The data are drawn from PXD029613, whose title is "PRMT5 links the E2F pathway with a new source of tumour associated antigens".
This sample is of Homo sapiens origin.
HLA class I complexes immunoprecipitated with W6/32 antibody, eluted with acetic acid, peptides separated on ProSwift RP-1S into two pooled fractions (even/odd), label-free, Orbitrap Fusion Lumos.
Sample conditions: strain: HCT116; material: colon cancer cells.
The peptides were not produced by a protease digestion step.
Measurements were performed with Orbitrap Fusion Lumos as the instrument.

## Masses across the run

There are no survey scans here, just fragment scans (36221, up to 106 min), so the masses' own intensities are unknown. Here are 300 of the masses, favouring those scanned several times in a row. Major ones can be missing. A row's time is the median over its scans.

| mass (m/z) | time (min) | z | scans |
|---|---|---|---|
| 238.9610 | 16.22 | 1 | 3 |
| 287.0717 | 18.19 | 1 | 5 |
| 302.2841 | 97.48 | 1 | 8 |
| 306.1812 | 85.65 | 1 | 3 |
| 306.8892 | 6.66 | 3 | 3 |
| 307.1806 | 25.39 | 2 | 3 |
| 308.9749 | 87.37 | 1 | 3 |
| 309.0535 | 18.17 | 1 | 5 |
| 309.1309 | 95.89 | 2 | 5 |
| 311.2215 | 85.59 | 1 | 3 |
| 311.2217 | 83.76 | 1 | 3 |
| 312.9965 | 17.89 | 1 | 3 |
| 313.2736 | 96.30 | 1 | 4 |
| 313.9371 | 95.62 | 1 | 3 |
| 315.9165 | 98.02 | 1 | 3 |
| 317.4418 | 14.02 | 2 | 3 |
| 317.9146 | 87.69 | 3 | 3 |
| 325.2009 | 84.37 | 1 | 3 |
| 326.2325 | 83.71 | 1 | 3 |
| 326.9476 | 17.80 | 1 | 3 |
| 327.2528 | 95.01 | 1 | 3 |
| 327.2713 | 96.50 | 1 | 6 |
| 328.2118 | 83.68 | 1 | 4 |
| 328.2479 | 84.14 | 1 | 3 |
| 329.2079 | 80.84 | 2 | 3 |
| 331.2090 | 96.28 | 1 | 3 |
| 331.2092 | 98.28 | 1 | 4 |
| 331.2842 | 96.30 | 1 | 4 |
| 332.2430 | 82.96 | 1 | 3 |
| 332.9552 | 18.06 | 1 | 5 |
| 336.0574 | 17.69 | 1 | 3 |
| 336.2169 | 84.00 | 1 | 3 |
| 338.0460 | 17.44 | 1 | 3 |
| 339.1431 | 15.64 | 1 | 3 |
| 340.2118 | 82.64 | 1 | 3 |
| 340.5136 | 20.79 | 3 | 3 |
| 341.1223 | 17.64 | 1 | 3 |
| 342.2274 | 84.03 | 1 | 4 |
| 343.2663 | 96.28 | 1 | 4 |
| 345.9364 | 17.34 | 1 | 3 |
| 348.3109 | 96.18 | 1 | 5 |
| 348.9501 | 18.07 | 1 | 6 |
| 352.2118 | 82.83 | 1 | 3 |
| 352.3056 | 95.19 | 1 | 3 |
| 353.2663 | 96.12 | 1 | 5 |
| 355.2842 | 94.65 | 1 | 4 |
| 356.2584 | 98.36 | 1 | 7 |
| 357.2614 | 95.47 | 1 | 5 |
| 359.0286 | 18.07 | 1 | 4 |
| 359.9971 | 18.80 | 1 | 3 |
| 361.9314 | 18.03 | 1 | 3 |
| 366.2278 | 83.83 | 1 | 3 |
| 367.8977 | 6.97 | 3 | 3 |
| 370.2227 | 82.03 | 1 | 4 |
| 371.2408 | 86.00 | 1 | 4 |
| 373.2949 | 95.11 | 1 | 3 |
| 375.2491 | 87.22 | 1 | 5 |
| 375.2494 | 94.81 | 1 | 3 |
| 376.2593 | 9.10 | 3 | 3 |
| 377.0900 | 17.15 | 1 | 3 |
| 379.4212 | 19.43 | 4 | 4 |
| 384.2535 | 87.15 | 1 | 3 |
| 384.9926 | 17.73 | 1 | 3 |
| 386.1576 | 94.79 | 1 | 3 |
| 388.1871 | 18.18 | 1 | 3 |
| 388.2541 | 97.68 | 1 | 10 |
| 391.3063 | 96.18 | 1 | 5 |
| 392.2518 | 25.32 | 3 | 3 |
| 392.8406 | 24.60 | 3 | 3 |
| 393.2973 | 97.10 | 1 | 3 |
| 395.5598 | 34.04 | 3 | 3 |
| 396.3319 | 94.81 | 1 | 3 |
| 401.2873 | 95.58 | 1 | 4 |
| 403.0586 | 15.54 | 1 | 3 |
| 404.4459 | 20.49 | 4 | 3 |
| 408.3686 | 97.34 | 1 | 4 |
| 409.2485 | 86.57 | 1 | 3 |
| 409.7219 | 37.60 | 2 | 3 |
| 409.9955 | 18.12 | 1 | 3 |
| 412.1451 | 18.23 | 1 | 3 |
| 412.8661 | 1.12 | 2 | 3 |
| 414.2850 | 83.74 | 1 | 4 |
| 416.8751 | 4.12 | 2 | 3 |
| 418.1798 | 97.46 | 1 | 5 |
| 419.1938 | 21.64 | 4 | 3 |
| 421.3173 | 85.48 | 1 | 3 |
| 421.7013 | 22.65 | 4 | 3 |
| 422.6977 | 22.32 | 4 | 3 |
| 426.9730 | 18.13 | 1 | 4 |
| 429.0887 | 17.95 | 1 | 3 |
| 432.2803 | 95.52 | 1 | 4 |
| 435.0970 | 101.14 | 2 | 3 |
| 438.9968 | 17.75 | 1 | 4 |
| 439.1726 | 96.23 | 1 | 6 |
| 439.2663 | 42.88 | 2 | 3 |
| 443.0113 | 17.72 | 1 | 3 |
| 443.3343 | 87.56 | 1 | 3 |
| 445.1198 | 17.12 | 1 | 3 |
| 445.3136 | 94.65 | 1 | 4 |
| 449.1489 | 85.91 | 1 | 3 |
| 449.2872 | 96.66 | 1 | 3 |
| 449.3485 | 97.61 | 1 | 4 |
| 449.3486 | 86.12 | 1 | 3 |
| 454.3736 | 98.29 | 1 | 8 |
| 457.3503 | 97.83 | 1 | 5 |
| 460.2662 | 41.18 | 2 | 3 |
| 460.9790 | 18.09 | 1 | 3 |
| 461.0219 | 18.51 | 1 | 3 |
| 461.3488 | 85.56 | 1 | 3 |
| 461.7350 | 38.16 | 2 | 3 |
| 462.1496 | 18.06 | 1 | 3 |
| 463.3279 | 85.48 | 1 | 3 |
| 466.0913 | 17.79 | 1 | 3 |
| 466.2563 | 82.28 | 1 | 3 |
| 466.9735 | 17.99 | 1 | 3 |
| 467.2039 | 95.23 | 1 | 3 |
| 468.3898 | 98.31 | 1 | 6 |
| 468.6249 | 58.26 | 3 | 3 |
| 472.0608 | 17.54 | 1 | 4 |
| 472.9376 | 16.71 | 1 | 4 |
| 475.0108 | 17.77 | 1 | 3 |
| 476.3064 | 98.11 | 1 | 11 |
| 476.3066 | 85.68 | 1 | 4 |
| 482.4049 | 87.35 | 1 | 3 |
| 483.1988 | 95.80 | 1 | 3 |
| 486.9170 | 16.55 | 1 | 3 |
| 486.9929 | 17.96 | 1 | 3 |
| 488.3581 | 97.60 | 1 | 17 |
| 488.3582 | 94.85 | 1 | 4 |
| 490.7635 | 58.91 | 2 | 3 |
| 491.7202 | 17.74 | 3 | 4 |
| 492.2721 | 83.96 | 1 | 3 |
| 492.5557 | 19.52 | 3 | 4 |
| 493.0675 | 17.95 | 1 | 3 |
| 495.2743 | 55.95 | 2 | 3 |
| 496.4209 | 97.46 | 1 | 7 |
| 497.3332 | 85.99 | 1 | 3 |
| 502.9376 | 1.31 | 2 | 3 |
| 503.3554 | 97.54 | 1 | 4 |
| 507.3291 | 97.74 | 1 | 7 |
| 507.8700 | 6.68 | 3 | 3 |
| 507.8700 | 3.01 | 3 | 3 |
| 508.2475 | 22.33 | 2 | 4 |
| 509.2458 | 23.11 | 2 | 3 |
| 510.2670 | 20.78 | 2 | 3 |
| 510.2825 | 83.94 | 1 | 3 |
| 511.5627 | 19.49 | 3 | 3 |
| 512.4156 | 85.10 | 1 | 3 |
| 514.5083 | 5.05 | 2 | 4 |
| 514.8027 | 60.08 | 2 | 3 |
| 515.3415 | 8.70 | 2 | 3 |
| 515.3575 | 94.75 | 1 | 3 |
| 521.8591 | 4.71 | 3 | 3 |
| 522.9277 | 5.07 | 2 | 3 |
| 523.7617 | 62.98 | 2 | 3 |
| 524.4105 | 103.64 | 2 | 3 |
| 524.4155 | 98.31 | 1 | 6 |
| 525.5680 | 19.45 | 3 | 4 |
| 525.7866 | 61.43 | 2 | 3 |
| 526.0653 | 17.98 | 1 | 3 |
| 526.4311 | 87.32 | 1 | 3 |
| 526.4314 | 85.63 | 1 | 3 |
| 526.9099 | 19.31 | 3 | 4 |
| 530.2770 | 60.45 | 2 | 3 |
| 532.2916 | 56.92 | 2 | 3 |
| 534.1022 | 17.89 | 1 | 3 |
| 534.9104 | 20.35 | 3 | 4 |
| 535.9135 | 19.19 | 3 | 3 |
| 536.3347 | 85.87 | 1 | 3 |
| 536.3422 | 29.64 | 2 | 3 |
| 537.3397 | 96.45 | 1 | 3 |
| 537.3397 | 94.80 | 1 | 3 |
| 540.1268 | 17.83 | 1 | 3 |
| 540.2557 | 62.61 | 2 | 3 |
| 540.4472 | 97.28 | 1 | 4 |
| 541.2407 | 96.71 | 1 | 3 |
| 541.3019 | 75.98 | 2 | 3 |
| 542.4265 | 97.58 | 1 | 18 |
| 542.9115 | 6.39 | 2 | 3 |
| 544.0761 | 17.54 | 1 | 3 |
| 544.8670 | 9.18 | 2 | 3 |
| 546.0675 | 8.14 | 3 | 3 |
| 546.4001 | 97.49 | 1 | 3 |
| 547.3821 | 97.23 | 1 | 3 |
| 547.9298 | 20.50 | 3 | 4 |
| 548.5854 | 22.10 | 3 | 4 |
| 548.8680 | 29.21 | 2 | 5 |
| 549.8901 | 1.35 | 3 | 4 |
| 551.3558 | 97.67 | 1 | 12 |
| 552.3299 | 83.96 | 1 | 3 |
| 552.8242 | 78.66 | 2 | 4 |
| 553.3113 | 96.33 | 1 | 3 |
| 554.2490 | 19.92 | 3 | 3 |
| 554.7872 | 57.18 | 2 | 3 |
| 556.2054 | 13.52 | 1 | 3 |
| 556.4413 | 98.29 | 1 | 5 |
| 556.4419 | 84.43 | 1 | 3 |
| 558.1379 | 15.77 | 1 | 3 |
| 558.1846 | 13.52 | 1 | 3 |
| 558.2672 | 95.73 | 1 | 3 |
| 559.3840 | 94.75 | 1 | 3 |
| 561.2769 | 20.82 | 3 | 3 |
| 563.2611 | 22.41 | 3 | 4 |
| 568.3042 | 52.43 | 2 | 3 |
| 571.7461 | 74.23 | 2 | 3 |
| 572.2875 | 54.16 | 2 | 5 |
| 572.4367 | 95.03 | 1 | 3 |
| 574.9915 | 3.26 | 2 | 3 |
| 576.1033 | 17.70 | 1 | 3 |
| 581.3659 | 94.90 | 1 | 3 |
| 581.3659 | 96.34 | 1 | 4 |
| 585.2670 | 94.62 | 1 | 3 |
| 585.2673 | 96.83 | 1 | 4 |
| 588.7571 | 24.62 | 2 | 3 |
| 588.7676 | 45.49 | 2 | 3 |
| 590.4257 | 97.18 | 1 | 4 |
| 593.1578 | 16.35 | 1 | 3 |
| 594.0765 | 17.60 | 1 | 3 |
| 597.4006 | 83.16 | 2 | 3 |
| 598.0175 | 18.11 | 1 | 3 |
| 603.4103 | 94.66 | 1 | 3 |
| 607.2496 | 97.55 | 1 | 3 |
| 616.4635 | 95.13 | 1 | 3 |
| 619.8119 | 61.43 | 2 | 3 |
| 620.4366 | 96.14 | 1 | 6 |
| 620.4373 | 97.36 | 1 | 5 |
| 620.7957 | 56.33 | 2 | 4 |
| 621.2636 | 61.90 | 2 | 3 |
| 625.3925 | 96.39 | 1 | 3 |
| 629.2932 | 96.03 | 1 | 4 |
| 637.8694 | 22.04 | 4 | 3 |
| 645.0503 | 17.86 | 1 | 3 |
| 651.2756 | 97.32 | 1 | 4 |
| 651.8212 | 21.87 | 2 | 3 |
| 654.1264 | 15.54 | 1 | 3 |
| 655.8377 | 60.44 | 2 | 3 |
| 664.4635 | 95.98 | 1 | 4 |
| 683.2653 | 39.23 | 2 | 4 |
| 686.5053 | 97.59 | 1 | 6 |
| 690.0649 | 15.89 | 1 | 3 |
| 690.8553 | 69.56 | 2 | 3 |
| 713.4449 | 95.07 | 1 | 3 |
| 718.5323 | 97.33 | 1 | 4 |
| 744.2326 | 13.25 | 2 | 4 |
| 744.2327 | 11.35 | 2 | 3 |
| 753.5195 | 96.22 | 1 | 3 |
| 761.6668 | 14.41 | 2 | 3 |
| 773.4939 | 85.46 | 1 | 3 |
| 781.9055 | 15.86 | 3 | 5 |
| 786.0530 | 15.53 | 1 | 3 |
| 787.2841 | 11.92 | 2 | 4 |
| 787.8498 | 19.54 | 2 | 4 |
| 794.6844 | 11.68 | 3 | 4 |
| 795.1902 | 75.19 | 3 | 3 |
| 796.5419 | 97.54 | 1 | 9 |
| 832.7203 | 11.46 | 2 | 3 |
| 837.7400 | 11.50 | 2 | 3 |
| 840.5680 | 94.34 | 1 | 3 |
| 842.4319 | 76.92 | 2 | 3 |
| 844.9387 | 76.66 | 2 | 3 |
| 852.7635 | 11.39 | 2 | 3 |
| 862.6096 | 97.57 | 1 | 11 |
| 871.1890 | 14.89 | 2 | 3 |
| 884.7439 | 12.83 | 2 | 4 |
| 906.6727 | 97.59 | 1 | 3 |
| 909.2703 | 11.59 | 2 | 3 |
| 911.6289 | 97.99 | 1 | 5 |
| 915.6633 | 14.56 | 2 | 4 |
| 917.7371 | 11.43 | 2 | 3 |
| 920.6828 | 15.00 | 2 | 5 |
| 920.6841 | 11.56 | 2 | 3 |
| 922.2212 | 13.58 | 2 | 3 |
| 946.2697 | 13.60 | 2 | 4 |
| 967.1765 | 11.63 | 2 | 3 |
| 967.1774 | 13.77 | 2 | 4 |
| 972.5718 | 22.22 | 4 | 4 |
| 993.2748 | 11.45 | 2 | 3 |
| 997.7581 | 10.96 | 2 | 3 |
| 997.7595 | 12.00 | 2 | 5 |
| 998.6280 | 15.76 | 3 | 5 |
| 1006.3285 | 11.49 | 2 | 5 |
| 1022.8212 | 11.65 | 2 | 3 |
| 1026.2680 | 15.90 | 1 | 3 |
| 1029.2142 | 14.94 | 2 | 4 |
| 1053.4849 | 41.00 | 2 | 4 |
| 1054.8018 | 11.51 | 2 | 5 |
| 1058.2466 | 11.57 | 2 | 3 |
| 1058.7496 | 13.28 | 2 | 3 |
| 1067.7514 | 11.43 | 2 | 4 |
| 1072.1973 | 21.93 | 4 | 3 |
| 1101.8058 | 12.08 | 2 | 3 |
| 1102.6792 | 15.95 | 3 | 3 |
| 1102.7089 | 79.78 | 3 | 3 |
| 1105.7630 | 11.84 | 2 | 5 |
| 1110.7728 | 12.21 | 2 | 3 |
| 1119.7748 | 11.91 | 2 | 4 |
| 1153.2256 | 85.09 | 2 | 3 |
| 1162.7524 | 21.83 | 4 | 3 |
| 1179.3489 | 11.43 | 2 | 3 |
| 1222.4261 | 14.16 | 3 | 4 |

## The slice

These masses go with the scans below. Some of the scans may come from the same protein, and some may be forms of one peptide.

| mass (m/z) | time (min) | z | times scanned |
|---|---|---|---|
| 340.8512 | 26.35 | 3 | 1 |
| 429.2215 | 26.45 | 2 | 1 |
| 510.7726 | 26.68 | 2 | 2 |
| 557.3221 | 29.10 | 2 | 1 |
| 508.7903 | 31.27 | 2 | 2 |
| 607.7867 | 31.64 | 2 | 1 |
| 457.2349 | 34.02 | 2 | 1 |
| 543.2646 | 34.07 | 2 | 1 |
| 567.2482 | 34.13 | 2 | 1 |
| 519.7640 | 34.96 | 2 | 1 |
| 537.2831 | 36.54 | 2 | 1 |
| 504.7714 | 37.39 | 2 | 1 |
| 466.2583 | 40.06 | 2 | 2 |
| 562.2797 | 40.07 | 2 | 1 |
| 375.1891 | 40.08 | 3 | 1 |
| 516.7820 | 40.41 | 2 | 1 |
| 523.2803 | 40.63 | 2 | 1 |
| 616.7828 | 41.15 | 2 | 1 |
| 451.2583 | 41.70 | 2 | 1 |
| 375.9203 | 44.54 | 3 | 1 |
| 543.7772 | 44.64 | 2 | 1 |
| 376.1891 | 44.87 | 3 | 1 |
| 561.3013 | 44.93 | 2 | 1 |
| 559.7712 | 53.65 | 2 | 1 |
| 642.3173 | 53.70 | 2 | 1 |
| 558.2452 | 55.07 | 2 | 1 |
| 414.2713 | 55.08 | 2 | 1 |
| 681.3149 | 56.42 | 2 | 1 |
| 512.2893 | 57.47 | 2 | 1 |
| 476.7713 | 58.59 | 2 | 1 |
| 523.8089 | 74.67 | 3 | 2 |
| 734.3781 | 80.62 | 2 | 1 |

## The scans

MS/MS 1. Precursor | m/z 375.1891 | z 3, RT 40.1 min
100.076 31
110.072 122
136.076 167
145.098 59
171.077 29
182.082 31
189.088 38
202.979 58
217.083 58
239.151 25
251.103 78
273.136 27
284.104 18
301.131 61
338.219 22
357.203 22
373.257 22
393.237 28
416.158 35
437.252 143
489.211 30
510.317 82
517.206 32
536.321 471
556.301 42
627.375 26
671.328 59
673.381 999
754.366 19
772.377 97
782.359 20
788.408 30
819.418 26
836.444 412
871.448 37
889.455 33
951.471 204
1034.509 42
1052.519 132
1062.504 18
Sequence: ATDYHVRVY
Match probability: 99%
Competing matches: none
Annotated peaks: y5 (673.381), y4 (536.321), y6 (836.444), y7 (951.471), Imm-Y (136.076), y3 (437.252), y8 (1052.519), Imm-H (110.072), int(YH) (301.131), a2 (145.098), int(TD) (217.083), y8-H2O (1034.509), int(YHVR) (556.301), int(TD-CO) (189.088), int(DYH) (416.158), int(TDYH) (517.206), y1 (182.082), int(HVR) (393.237), int(YH-CO) (273.136), y6-NH3 (819.418)

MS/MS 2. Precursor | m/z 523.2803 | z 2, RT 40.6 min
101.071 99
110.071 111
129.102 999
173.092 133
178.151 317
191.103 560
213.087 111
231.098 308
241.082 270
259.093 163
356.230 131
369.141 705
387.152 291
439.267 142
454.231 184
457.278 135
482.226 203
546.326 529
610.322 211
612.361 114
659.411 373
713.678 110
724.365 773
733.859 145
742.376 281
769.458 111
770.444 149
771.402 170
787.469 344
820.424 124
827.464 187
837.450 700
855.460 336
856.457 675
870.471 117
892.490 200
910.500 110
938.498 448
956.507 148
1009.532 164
Sequence: EEQIKNLTA
Match probability: 99%
Competing matches: none
Annotated peaks: b6-H2O (724.365), b3-H2O (369.141), b7-H2O (837.450), y2 (191.103), y5 (546.326), b8-H2O (938.498), y6 (659.411), y7 (787.469), b7 (855.460), a2 (231.098), b3 (387.152), b6 (742.376), b2-H2O (241.082), b5-H2O (610.322), b4-H2O (482.226), a7 (827.464), b2 (259.093), y7-NH3 (770.444), b8 (956.507), int(KNLT) (457.278), y2-H2O (173.092), int(IKN) (356.230), y7-H2O (769.458), Imm-Q (101.071)

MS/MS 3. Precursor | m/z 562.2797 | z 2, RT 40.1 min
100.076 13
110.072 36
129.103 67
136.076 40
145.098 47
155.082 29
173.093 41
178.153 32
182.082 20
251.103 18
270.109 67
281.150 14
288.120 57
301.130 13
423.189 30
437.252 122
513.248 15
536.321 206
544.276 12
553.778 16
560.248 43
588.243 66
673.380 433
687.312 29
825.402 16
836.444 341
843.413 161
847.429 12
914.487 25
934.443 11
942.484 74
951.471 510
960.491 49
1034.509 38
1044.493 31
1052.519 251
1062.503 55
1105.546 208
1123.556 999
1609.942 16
Same neutral mass as scan 1, at another charge and at about the same time. Recurring here: that scan's y1, y3, y4, y5, y6, y7 and y8.
Sequence: ATDYHVRVY
Match probability: 99%
Competing matches: none
Annotated peaks: precursor (1123.556), y7 (951.471), y5 (673.380), y6 (836.444), y8 (1052.519), y4 (536.321), b7 (843.413), y3 (437.252), b8 (942.484), b3-H2O (270.109), b5 (588.243), b3 (288.120), a2 (145.098), a5 (560.248), b2 (173.093), Imm-Y (136.076), y8-H2O (1034.509), Imm-H (110.072), b2-H2O (155.082), b6 (687.312), a8 (914.487), y1 (182.082), b7-H2O (825.402), y2 (281.150), int(YH) (301.130), y7-NH3 (934.443)

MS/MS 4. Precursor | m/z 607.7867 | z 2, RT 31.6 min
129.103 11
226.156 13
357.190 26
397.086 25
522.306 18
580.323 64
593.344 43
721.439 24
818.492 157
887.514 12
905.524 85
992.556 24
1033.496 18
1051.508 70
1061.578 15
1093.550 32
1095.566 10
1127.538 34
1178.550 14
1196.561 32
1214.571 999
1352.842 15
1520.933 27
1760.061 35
Sequence: no reliable match

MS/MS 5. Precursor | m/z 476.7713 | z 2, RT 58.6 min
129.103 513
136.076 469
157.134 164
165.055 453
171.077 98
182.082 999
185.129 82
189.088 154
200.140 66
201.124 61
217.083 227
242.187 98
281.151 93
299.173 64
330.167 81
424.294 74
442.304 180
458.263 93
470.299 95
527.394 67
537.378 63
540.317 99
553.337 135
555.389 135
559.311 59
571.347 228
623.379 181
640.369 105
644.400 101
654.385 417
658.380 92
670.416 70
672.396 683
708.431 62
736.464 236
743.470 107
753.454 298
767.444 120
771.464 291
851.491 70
Sequence: TDIKITVY
Match probability: 99%
Competing matches: none
Annotated peaks: y1 (182.082), b6 (672.396), Imm-Y (136.076), b6-H2O (654.385), b7-H2O (753.454), b7 (771.464), y6 (736.464), b5 (571.347), b2 (217.083), y5 (623.379), int(KITV) (442.304), a2 (189.088), b5-H2O (553.337), a7 (743.470), a6 (644.400), int(IK) (242.187), int(DIKI) (470.299), b4 (458.263), y2 (281.151), b3 (330.167), y7 (851.491), int(TV) (201.124)

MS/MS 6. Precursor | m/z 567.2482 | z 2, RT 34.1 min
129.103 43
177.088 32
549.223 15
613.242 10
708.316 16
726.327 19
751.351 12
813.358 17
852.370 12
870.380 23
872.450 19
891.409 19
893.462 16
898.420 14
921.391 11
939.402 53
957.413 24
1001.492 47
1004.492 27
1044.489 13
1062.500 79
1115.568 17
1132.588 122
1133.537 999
Sequence: QEHMSISGSSA
Match probability: 90%
Competing matches: none
Annotated peaks: b9-H2O (939.402), y2 (177.088), b9 (957.413), b8 (870.380), b6 (726.327), b7 (813.358), b6-H2O (708.316), b8-H2O (852.370), b5 (613.242)

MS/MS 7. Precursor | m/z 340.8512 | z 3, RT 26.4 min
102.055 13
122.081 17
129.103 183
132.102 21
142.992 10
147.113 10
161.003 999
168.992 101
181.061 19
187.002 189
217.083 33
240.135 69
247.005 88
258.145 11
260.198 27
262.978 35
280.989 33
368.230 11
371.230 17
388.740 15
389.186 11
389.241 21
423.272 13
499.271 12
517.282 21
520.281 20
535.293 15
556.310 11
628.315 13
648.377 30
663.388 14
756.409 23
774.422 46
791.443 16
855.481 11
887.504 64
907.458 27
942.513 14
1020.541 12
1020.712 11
Sequence: DEKKMEKL
Match probability: 90%
Competing matches: none
Annotated peaks: y7-H2O (887.504), a2 (217.083), y5 (648.377), y2 (260.198), y3 (389.241), y1 (132.102), y4 (520.281), y3-H2O (371.230), y6++ (388.740), Imm-E (102.055), precursor (1020.541)

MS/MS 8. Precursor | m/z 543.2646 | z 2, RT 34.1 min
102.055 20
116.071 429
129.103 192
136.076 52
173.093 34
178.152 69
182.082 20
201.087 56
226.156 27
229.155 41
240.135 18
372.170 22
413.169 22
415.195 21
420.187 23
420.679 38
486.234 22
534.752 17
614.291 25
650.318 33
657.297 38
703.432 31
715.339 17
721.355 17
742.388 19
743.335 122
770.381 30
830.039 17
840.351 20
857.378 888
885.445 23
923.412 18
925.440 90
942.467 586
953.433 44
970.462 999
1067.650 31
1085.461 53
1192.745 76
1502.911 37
Sequence: AEERQENLP
Match probability: 99%
Competing matches: none
Annotated peaks: b8 (970.462), b7 (857.378), a8 (942.467), y1 (116.071), b6 (743.335), b2 (201.087), b8-NH3 (953.433), y2 (229.155), b7-NH3++ (420.679), a2 (173.093), b5 (614.291), b7-H2O++ (420.187), y7 (885.445), b4 (486.234), b6++ (372.170), int(EER) (415.195), b7-NH3 (840.351), Imm-E (102.055), a6 (715.339), precursor-NH3++ (534.752)

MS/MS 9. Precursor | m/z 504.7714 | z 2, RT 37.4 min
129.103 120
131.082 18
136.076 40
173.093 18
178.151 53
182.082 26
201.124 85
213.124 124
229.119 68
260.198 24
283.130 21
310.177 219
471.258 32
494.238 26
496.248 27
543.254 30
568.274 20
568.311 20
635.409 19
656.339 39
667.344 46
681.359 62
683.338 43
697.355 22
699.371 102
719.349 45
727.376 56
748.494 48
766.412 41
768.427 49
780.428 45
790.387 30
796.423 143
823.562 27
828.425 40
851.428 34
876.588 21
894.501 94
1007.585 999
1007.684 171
Sequence: VENDKLPPP
Match probability: 90%
Competing matches: none
Annotated peaks: y3 (310.177), b7 (796.423), y2 (213.124), b6 (699.371), a2 (201.124), b2 (229.119), b6-H2O (681.359), a7 (768.427), y7 (780.428), int(NDKL) (471.258), b5-H2O (568.274)

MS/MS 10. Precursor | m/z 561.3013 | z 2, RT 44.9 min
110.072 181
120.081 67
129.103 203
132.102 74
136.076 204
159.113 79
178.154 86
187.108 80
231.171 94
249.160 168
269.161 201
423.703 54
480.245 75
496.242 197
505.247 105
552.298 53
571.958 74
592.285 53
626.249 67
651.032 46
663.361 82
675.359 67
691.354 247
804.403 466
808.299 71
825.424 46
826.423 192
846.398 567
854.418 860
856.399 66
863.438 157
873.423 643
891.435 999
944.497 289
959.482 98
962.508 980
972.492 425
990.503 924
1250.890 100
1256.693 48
Sequence: KRNEFESVL
Match probability: 99%
Competing matches: none
Annotated peaks: b7 (891.435), a8 (962.508), b8 (990.503), b7-H2O (873.423), b6 (804.403), b8-H2O (972.492), a7 (863.438), y2 (231.171), int(SV) (187.108), int(SV-CO) (159.113), y1 (132.102), Imm-F (120.081), b5 (675.359), precursor-H2O++ (552.298)

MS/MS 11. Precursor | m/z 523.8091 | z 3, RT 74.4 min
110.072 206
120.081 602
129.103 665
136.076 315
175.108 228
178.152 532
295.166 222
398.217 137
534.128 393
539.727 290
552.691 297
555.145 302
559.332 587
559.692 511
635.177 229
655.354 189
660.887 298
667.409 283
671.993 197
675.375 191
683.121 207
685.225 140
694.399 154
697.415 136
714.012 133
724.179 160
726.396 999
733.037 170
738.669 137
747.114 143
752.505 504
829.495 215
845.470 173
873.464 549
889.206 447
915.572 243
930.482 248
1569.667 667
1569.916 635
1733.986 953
Sequence: unassigned

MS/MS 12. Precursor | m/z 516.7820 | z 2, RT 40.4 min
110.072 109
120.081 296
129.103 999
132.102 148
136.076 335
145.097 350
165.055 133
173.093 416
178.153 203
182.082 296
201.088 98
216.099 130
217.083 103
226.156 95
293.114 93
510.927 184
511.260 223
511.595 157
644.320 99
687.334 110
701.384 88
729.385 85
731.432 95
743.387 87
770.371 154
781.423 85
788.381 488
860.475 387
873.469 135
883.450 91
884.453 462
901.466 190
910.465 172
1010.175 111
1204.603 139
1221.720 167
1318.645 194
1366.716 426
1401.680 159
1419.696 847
Sequence: TAEEKQTLL
Match probability: 99%
Competing matches: none
Annotated peaks: b7 (788.381), b2 (173.093), y7 (860.475), a2 (145.097), b8 (901.466), b7-H2O (770.371), y1 (132.102), a8 (873.469), b6 (687.334), y6 (731.432), b8-H2O (883.450)
Another precursor seems to contribute: KTNFFEKRVSEY (3+), giving y1 (182.082), y6 (781.423), y7 (910.465), y9 (1204.603), y10 (1318.645), b11 (1366.716), y11 (1419.696)

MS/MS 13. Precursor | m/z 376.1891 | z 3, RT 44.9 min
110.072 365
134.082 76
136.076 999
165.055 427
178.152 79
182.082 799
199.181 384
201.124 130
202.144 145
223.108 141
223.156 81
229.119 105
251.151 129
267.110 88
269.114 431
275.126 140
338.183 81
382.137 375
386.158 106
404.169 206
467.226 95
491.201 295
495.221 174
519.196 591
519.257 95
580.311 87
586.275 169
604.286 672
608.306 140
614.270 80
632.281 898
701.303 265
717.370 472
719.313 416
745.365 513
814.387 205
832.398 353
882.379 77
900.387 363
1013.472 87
Sequence: LLDEHHISY
Match probability: 99%
Competing matches: none
Annotated peaks: Imm-Y (136.076), y1 (182.082), int(DEHH) (519.196), b6 (745.365), a6 (717.370), y2 (269.114), a2 (199.181), int(DEH) (382.137), Imm-H (110.072), y7 (900.387), int(EHH) (404.169), int(LDEH) (495.221), b5 (608.306), int(EHH-H2O) (386.158), y4 (519.257), y8 (1013.472), a5 (580.311), int(HIS) (338.183), y7-H2O (882.379)

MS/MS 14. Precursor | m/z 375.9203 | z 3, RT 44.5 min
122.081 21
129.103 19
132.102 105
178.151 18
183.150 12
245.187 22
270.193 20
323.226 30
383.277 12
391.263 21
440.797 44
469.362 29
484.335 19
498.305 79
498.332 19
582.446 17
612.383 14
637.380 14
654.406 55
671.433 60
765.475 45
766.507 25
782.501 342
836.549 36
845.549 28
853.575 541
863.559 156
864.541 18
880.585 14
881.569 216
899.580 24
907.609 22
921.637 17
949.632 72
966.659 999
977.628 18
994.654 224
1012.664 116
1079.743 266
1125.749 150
Sequence: RLLDRKVLL
Match probability: 99%
Competing matches: none
Annotated peaks: a8 (966.659), a7 (853.575), b6 (782.501), b8 (994.654), b7 (881.569), b7-H2O (863.559), precursor (1125.749), y1 (132.102), b4 (498.305), b5 (654.406), b6-NH3 (765.475), y2 (245.187), b2 (270.193), b8-NH3 (977.628), b7-NH3 (864.541), b5-NH3 (637.380), b3 (383.277)

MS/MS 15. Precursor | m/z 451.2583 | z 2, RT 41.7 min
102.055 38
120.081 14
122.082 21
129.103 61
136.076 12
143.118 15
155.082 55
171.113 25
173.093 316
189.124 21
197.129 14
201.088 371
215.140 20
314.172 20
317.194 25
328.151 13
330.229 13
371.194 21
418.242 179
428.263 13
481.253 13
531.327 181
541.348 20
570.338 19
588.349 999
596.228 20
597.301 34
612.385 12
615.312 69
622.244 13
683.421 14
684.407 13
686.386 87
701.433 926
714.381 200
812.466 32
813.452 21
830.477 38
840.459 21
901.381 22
Sequence: AELGLTRAA
Match probability: 99%
Competing matches: none
Annotated peaks: y6 (588.349), y7 (701.433), b2 (201.088), a2 (173.093), y5 (531.327), y4 (418.242), y8 (830.477), Imm-E (102.055), b8 (812.466), y3 (317.194), int(LG) (171.113), y8-NH3 (813.452), b4 (371.194), int(LT) (215.140), b3 (314.172), y6-H2O (570.338), int(LG-CO) (143.118), y7-H2O (683.421), int(LT-H2O) (197.129), int(GLTR) (428.263), y7-NH3 (684.407)

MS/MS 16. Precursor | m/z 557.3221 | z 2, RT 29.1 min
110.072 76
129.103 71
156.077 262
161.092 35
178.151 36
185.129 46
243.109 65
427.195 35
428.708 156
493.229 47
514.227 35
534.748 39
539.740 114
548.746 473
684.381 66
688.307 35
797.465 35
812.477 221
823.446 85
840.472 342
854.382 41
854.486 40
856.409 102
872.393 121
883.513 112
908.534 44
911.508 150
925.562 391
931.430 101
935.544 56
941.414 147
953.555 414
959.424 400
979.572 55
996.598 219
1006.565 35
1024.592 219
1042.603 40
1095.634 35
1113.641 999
Sequence: AERKAQGVLAA
Match probability: 99%
Competing matches: none
Annotated peaks: precursor (1113.641), b9 (953.555), a9 (925.562), b8 (840.472), a8 (812.477), b10 (1024.592), a10 (996.598), b8-NH3 (823.446), b6 (684.381), b9-H2O (935.544), y10 (1042.603), y2 (161.092)

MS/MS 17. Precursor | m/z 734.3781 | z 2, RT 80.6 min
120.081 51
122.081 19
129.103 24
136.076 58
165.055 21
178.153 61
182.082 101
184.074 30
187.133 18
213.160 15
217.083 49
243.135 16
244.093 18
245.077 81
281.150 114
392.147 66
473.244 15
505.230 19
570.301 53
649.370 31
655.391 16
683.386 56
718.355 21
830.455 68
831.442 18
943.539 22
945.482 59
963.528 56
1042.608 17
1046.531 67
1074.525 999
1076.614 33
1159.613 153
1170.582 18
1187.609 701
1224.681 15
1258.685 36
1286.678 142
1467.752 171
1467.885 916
Sequence: DEFLGRINEIVY
Match probability: 99%
Competing matches: none
Annotated peaks: b9 (1074.525), b10 (1187.609), precursor (1467.752), a10 (1159.613), b11 (1286.678), y2 (281.150), y1 (182.082), b2 (245.077), a9 (1046.531), b3 (392.147), b8 (945.482), Imm-Y (136.076), y8 (963.528), Imm-F (120.081), a2 (217.083), a11 (1258.685), y9 (1076.614), b6 (718.355), b4 (505.230), int(NE) (244.093), b7 (831.442), b10-NH3 (1170.582), int(EI) (243.135), b8++ (473.244), int(IV) (213.160)

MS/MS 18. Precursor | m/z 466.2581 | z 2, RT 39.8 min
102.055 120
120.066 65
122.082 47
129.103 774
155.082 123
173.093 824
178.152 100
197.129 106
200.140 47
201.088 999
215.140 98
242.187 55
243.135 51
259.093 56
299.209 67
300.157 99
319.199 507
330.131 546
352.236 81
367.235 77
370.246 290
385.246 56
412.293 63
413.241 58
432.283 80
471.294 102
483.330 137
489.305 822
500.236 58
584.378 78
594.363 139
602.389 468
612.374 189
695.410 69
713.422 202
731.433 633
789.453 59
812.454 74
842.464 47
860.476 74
Sequence: AEEIGIKAT
Match probability: 99%
Competing matches: none
Annotated peaks: b2 (201.088), a2 (173.093), y5 (489.305), y7 (731.433), b3 (330.131), y3 (319.199), y6 (602.389), int(GIKA) (370.246), y7-H2O (713.422), y1-H2O (102.055), y5-H2O (471.294), int(EIG) (300.157), int(EI-CO) (215.140), y4 (432.283), y6-H2O (584.378), b8 (812.454), y8 (860.476), int(GIK) (299.209), y1 (120.066), int(IGIK) (412.293), b5 (500.236), int(EIGI) (413.241), int(EE) (259.093), int(IK) (242.187), int(EI) (243.135), int(KA) (200.140), y8-H2O (842.464)

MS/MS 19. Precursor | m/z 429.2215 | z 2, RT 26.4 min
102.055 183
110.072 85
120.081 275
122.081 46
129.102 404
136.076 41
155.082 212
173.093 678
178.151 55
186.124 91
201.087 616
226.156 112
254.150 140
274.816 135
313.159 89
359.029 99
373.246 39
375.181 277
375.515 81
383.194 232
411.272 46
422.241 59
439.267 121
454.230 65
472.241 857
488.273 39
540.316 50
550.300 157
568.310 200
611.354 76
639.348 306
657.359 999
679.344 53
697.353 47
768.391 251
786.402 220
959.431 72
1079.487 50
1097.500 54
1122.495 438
Sequence: AEGKPGVEA
Match probability: 99%
Competing matches: none
Annotated peaks: y7 (657.359), y5 (472.241), a2 (173.093), b2 (201.087), b7 (639.348), b8 (768.391), int(PGVE) (383.194), y8 (786.402), int(PG) (155.082), Imm-E (102.055), int(PGV) (254.150), int(KP) (226.156), int(GK) (186.124), a7 (611.354), y5-H2O (454.230)

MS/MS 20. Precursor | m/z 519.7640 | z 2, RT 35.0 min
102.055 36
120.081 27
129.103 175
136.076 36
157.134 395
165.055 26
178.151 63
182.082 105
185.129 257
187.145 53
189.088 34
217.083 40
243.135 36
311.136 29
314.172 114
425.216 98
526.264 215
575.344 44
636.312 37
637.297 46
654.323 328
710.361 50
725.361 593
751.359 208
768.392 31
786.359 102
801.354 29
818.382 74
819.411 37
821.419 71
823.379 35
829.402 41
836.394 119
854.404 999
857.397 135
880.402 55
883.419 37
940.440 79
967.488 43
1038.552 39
Sequence: ALEAQTSRY
Match probability: 99%
Competing matches: none
Annotated peaks: y7 (854.404), y6 (725.361), a2 (157.134), y5 (654.323), b2 (185.129), y4 (526.264), y7-H2O (836.394), b3 (314.172), y1 (182.082), y3 (425.216), y5-NH3 (637.297), y8 (967.488), y5-H2O (636.312), Imm-E (102.055), int(LE) (243.135), Imm-Y (136.076), int(TS) (189.088)

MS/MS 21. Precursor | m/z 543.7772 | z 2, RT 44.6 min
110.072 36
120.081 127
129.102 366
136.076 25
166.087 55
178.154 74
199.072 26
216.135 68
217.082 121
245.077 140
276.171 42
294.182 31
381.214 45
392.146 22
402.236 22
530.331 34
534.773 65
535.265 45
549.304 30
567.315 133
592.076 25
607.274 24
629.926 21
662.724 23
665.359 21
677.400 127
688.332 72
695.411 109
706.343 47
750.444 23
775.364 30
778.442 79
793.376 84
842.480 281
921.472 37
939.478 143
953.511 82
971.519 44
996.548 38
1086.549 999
Sequence: DEFKSVSKF
Match probability: 99%
Competing matches: none
Annotated peaks: precursor (1086.549), y7 (842.480), b2 (245.077), y5 (567.315), y6-H2O (677.400), Imm-F (120.081), a2 (217.082), y6 (695.411), b7 (793.376), y8-H2O (953.511), b6-H2O (688.332), int(KS) (216.135), precursor-H2O++ (534.773), y1 (166.087), b6 (706.343), precursor-NH3++ (535.265), y3 (381.214), y8 (971.519), y2-H2O (276.171), b8 (921.472), y2 (294.182), y5-H2O (549.304), b7-H2O (775.364), b5 (607.274), int(KSVS) (402.236), b3 (392.146)

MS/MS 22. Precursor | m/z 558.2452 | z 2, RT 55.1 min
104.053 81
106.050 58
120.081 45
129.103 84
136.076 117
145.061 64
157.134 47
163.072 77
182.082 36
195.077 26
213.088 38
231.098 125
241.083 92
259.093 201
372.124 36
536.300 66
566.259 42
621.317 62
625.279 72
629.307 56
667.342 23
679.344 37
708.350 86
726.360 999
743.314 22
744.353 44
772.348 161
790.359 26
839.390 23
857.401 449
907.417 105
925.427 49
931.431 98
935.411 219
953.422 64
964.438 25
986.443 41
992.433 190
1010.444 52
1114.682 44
Sequence: EEMPRFYGS
Match probability: 99%
Competing matches: none
Annotated peaks: y6 (726.360), y7 (857.401), b7-H2O (935.411), b2 (259.093), b8-H2O (992.433), b6-H2O (772.348), a2 (231.098), Imm-Y (136.076), b2-H2O (241.083), y6-H2O (708.350), Imm-M (104.053), y2 (163.072), b5-H2O (625.279), b7 (953.422), y2-H2O (145.061), int(PRFYG) (621.317), y1 (106.050), y5 (629.307), b8 (1010.444), a7 (925.427), Imm-F (120.081), y8 (986.443), b3-H2O (372.124), b6 (790.359), y7-H2O (839.390)

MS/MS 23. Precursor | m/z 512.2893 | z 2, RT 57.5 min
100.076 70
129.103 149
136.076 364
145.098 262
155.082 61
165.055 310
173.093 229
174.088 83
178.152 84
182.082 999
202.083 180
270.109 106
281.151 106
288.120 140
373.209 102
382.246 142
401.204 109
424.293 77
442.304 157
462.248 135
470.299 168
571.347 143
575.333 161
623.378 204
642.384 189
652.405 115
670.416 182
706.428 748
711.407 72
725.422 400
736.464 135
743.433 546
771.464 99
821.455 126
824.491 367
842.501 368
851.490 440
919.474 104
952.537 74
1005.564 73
Relative to scan 5, the neutral mass is about 71.04 Da heavier. Recurring here: scan 5's y1, y2, y5, y6 and y7. Shifted by that mass: scan 5's b2 to 288.120 (b3 here), b3 to 401.204 (b4 here), b5 to 642.384 (b6 here), b6 to 743.433 (b7 here), b7 to 842.501 (b8 here).
Sequence: ATDIKITVY
Match probability: 99%
Competing matches: none
Annotated peaks: y1 (182.082), b7 (743.433), y7 (851.490), b7-H2O (725.422), b8 (842.501), b8-H2O (824.491), Imm-Y (136.076), a2 (145.098), b2 (173.093), y5 (623.378), b6 (642.384), int(DIKI) (470.299), int(KITV) (442.304), b3 (288.120), y6 (736.464), b4 (401.204), b3-H2O (270.109), y2 (281.151), a4 (373.209), y8 (952.537), b2-H2O (155.082)

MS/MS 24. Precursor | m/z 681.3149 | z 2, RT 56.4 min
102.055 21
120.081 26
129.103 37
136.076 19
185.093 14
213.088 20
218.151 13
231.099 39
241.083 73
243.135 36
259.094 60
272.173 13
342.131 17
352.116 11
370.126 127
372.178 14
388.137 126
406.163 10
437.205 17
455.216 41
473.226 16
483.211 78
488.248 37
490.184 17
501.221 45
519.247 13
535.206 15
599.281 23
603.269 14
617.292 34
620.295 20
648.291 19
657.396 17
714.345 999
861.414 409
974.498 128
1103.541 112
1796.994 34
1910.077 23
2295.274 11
Sequence: EEELFPESERP
Match probability: 99%
Competing matches: none
Annotated peaks: y6 (714.345), y7 (861.414), y8 (974.498), b3-H2O (370.126), b3 (388.137), y9 (1103.541), b4-H2O (483.211), b2-H2O (241.083), b2 (259.094), b4 (501.221), a2 (231.099), y4 (488.248), int(EL) (243.135), y5 (617.292), Imm-F (120.081), y5-H2O (599.281), a1 (102.055), a5 (620.295), b5 (648.291), a4 (473.226), int(EEL) (372.178), y2 (272.173), int(EELF) (519.247)

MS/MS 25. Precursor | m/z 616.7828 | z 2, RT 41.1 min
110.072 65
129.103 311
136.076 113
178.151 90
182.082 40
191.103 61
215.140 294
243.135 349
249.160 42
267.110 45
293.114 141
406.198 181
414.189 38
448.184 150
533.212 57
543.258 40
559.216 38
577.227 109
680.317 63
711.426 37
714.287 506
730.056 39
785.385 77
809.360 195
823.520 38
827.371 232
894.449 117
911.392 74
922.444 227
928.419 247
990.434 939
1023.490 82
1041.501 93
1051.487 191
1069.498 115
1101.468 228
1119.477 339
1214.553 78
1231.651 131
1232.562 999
Sequence: LEYIHEHEY
Match probability: 99%
Competing matches: none
Annotated peaks: precursor (1232.562), y7 (990.434), y5 (714.287), b2 (243.135), y8 (1119.477), a2 (215.140), y6 (827.371), y8-H2O (1101.468), b7 (922.444), y6-H2O (809.360), b8 (1051.487), b3 (406.198), y3 (448.184), y2-H2O (293.114), a7 (894.449), Imm-Y (136.076), y4 (577.227), a8 (1023.490), b6 (785.385), Imm-H (110.072), int(HEHE) (533.212), int(HE) (267.110), int(EYIH) (543.258), y1 (182.082), y4-H2O (559.216), y6++ (414.189)

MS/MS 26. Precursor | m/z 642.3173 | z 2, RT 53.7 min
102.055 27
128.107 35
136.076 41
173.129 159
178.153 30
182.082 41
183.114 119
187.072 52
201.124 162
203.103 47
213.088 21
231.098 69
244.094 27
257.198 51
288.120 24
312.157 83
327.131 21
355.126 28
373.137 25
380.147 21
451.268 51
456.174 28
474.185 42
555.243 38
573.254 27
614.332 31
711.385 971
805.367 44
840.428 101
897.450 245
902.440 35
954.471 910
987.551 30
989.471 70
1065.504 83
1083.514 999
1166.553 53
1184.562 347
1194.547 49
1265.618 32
Sequence: VTEGGEPYRLY
Match probability: 99%
Competing matches: none
Annotated peaks: y9 (1083.514), y5 (711.385), y8 (954.471), y10 (1184.562), y7 (897.450), b2 (201.124), a2 (173.129), b2-H2O (183.114), y6 (840.428), b3-H2O (312.157), y9-H2O (1065.504), b9 (989.471), int(TE) (231.098), y10-H2O (1166.553), int(EG) (187.072), y3 (451.268), int(TE-CO) (203.103), Imm-Y (136.076), y1 (182.082), b6-H2O (555.243), y4 (614.332), int(EGG) (244.094), Imm-E (102.055), b6 (573.254), int(EGGE) (373.137), int(TEG) (288.120), int(TE-H2O) (213.088)

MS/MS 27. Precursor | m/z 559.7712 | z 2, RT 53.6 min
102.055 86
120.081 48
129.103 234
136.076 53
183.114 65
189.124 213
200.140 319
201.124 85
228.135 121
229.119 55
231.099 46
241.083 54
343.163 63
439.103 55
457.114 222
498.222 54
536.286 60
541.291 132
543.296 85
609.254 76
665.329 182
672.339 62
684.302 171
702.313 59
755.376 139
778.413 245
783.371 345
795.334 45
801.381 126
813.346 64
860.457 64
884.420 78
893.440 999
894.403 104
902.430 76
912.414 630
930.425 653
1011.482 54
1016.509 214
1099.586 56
Sequence: EEEKWVEVA
Match probability: 99%
Competing matches: none
Annotated peaks: b7 (930.425), b7-H2O (912.414), b6-H2O (783.371), y2 (189.124), b5-H2O (684.302), b6 (801.381), a1 (102.055), int(EKWV) (543.296), a7 (902.430), y7 (860.457), b5 (702.313), b8-H2O (1011.482), b2-H2O (241.083), b4-H2O (498.222), a2 (231.099)

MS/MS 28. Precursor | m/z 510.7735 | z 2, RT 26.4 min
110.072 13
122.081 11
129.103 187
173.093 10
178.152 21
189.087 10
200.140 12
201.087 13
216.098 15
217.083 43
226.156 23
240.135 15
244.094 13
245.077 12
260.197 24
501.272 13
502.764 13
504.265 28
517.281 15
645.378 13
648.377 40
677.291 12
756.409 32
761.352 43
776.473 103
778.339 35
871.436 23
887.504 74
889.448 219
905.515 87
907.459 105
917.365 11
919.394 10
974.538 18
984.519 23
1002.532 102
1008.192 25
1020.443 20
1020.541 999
Sequence: DEKKMEKL
Match probability: 99%
Competing matches: none
Annotated peaks: precursor (1020.541), b7 (889.448), y6 (776.473), y7 (905.515), y7-H2O (887.504), a2 (217.083), b6 (761.352), y5 (648.377), y2 (260.197), b7-H2O (871.436), int(EKKM) (517.281), b4 (501.272), b2 (245.077)

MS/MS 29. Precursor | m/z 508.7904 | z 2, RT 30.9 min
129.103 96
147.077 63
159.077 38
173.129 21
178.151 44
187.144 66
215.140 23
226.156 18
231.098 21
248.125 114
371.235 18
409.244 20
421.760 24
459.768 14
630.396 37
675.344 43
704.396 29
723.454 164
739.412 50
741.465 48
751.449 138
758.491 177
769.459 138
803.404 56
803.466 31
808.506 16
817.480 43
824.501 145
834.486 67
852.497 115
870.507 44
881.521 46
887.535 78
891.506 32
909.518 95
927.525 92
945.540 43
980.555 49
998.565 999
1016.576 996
Sequence: EEKRLITGA
Match probability: 99%
Competing matches: none
Annotated peaks: precursor (1016.576), y7 (758.491), b6 (769.459), b6-H2O (751.449), b7-H2O (852.497), y3 (248.125), b8-H2O (909.518), b8 (927.525), y8 (887.535), y2 (147.077), y7-NH3 (741.465), b7 (870.507), y6 (630.396), a2 (231.098), y7-NH3++ (371.235)

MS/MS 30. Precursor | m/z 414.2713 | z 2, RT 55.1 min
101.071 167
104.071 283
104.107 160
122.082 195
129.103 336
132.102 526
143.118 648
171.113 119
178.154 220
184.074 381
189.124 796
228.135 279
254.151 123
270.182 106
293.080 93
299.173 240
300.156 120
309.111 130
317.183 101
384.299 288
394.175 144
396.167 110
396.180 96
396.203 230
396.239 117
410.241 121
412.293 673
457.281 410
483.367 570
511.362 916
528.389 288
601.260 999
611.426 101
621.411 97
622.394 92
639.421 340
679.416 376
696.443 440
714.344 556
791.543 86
Sequence: KLGIVQGI
Match probability: 85%
Competing matches: none
Annotated peaks: b5 (511.362), y2 (189.124), b4 (412.293), a5 (483.367), y1 (132.102), b7 (696.443), b7-NH3 (679.416), b6 (639.421), a4 (384.299), y3-H2O (299.173), Imm-Q (101.071), y3-NH3 (300.156), y2-H2O (171.113), int(GIV) (270.182), y3 (317.183), a6 (611.426), b6-H2O (621.411), b6-NH3 (622.394)

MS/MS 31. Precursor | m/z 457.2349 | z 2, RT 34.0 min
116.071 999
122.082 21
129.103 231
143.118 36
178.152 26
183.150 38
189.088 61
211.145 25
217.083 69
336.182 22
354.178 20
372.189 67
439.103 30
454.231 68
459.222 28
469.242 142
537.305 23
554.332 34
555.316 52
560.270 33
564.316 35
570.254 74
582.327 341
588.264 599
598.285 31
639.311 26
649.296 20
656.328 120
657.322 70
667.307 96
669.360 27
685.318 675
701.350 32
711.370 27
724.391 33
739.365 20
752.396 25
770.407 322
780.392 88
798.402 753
Sequence: TDNKEPIP
Match probability: 85%
Competing matches: none
Annotated peaks: y1 (116.071), b7 (798.402), b6 (685.318), b5 (588.264), a7 (770.407), int(NKEP) (469.242), b6-H2O (667.307), b7-H2O (780.392), b5-H2O (570.254), a6 (657.322), b2 (217.083), int(NKE) (372.189), a2 (189.088), a5 (560.270), b4 (459.222), y2-H2O (211.145), int(NKE-H2O) (354.178)

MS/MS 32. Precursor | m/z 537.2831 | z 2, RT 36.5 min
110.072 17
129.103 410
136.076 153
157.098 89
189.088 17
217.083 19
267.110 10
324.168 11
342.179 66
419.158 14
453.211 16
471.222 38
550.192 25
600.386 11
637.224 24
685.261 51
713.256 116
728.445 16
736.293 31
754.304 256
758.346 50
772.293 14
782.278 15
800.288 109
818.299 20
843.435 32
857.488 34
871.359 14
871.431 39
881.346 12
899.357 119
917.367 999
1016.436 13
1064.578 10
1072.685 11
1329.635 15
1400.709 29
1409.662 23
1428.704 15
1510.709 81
Sequence: SEEQQRIIA
Match probability: 90%
Competing matches: none
Annotated peaks: b6 (758.346), b7 (871.431), y7 (857.488), a7 (843.435), b2 (217.083), a2 (189.088), y6 (728.445), y5 (600.386)

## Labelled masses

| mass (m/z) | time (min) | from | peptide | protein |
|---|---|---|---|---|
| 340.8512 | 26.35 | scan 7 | DEKKMEKL | TLN1 |
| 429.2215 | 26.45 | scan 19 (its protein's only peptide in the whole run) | AEGKPGVEA | NBR1 (rests on one peptide) |
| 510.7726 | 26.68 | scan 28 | DEKKMEKL | TLN1 |
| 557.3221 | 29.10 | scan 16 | AERKAQGVLAA | LAMB2 |
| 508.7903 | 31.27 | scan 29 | EEKRLITGA | WDR3 |
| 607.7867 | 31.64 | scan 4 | no label | - |
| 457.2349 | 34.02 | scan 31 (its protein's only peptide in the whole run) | TDNKEPIP | POLR3C (rests on one peptide) |
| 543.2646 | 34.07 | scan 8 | AEERQENLP | NTMT1 |
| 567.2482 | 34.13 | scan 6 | QEHMSISGSSA | PUF60 |
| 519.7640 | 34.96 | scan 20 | ALEAQTSRY | EIF2AK1 |
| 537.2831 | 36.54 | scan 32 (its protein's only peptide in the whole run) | SEEQQRIIA | VDR (rests on one peptide) |
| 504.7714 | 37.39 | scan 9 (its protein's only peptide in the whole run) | VENDKLPPP | RABGEF1 (rests on one peptide) |
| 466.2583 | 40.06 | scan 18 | AEEIGIKAT | MTHFD1 |
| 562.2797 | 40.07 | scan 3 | ATDYHVRVY | FNDC3B |
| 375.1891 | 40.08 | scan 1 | ATDYHVRVY | FNDC3B |
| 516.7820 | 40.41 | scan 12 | TAEEKQTLL | CFAP36 |
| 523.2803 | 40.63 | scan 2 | EEQIKNLTA | MLLT10 |
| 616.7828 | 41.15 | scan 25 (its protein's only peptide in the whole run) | LEYIHEHEY | VRK1 (rests on one peptide) |
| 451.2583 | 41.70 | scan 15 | AELGLTRAA | ASB6 |
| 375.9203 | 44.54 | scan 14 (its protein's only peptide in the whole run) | RLLDRKVLL | GOLPH3L (rests on one peptide) |
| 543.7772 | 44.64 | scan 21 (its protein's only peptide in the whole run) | DEFKSVSKF | UGP2 (rests on one peptide) |
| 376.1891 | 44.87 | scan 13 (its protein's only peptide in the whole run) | LLDEHHISY | SPECC1L (rests on one peptide) |
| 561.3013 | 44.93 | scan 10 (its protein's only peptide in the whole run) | KRNEFESVL | NCKIPSD (rests on one peptide) |
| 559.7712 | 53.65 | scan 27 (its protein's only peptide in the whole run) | EEEKWVEVA | IPP (rests on one peptide) |
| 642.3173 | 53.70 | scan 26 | VTEGGEPYRLY | GANAB |
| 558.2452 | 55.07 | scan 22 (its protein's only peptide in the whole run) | EEMPRFYGS | BIN3 (rests on one peptide) |
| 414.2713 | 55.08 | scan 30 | KLGIVQGI | LAMB2 |
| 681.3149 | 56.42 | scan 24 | EEELFPESERP | PUF60 |
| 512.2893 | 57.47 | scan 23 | ATDIKITVY | OARD1 |
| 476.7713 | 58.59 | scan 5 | TDIKITVY | OARD1 |
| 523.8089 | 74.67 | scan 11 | no label | - |
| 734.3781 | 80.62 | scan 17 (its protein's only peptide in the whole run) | DEFLGRINEIVY | CLPB (rests on one peptide) |

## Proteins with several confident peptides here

- Scans 5 and 23: 2 peptides of ADP-ribose glycohydrolase OARD1 (OARD1, Q9Y530). These scans cover residues 142-150 of its 152 residues.
- Scans 6 and 24: 2 peptides of Poly(U)-binding-splicing factor PUF60 (PUF60, Q9UHX1). These scans cover residues 421-431 and 437-447 of its 559 residues.
- Scans 16 and 30: 2 peptides of Laminin subunit beta-2 (LAMB2, P55268). These scans cover residues 1237-1244 and 1717-1727 of its 1798 residues.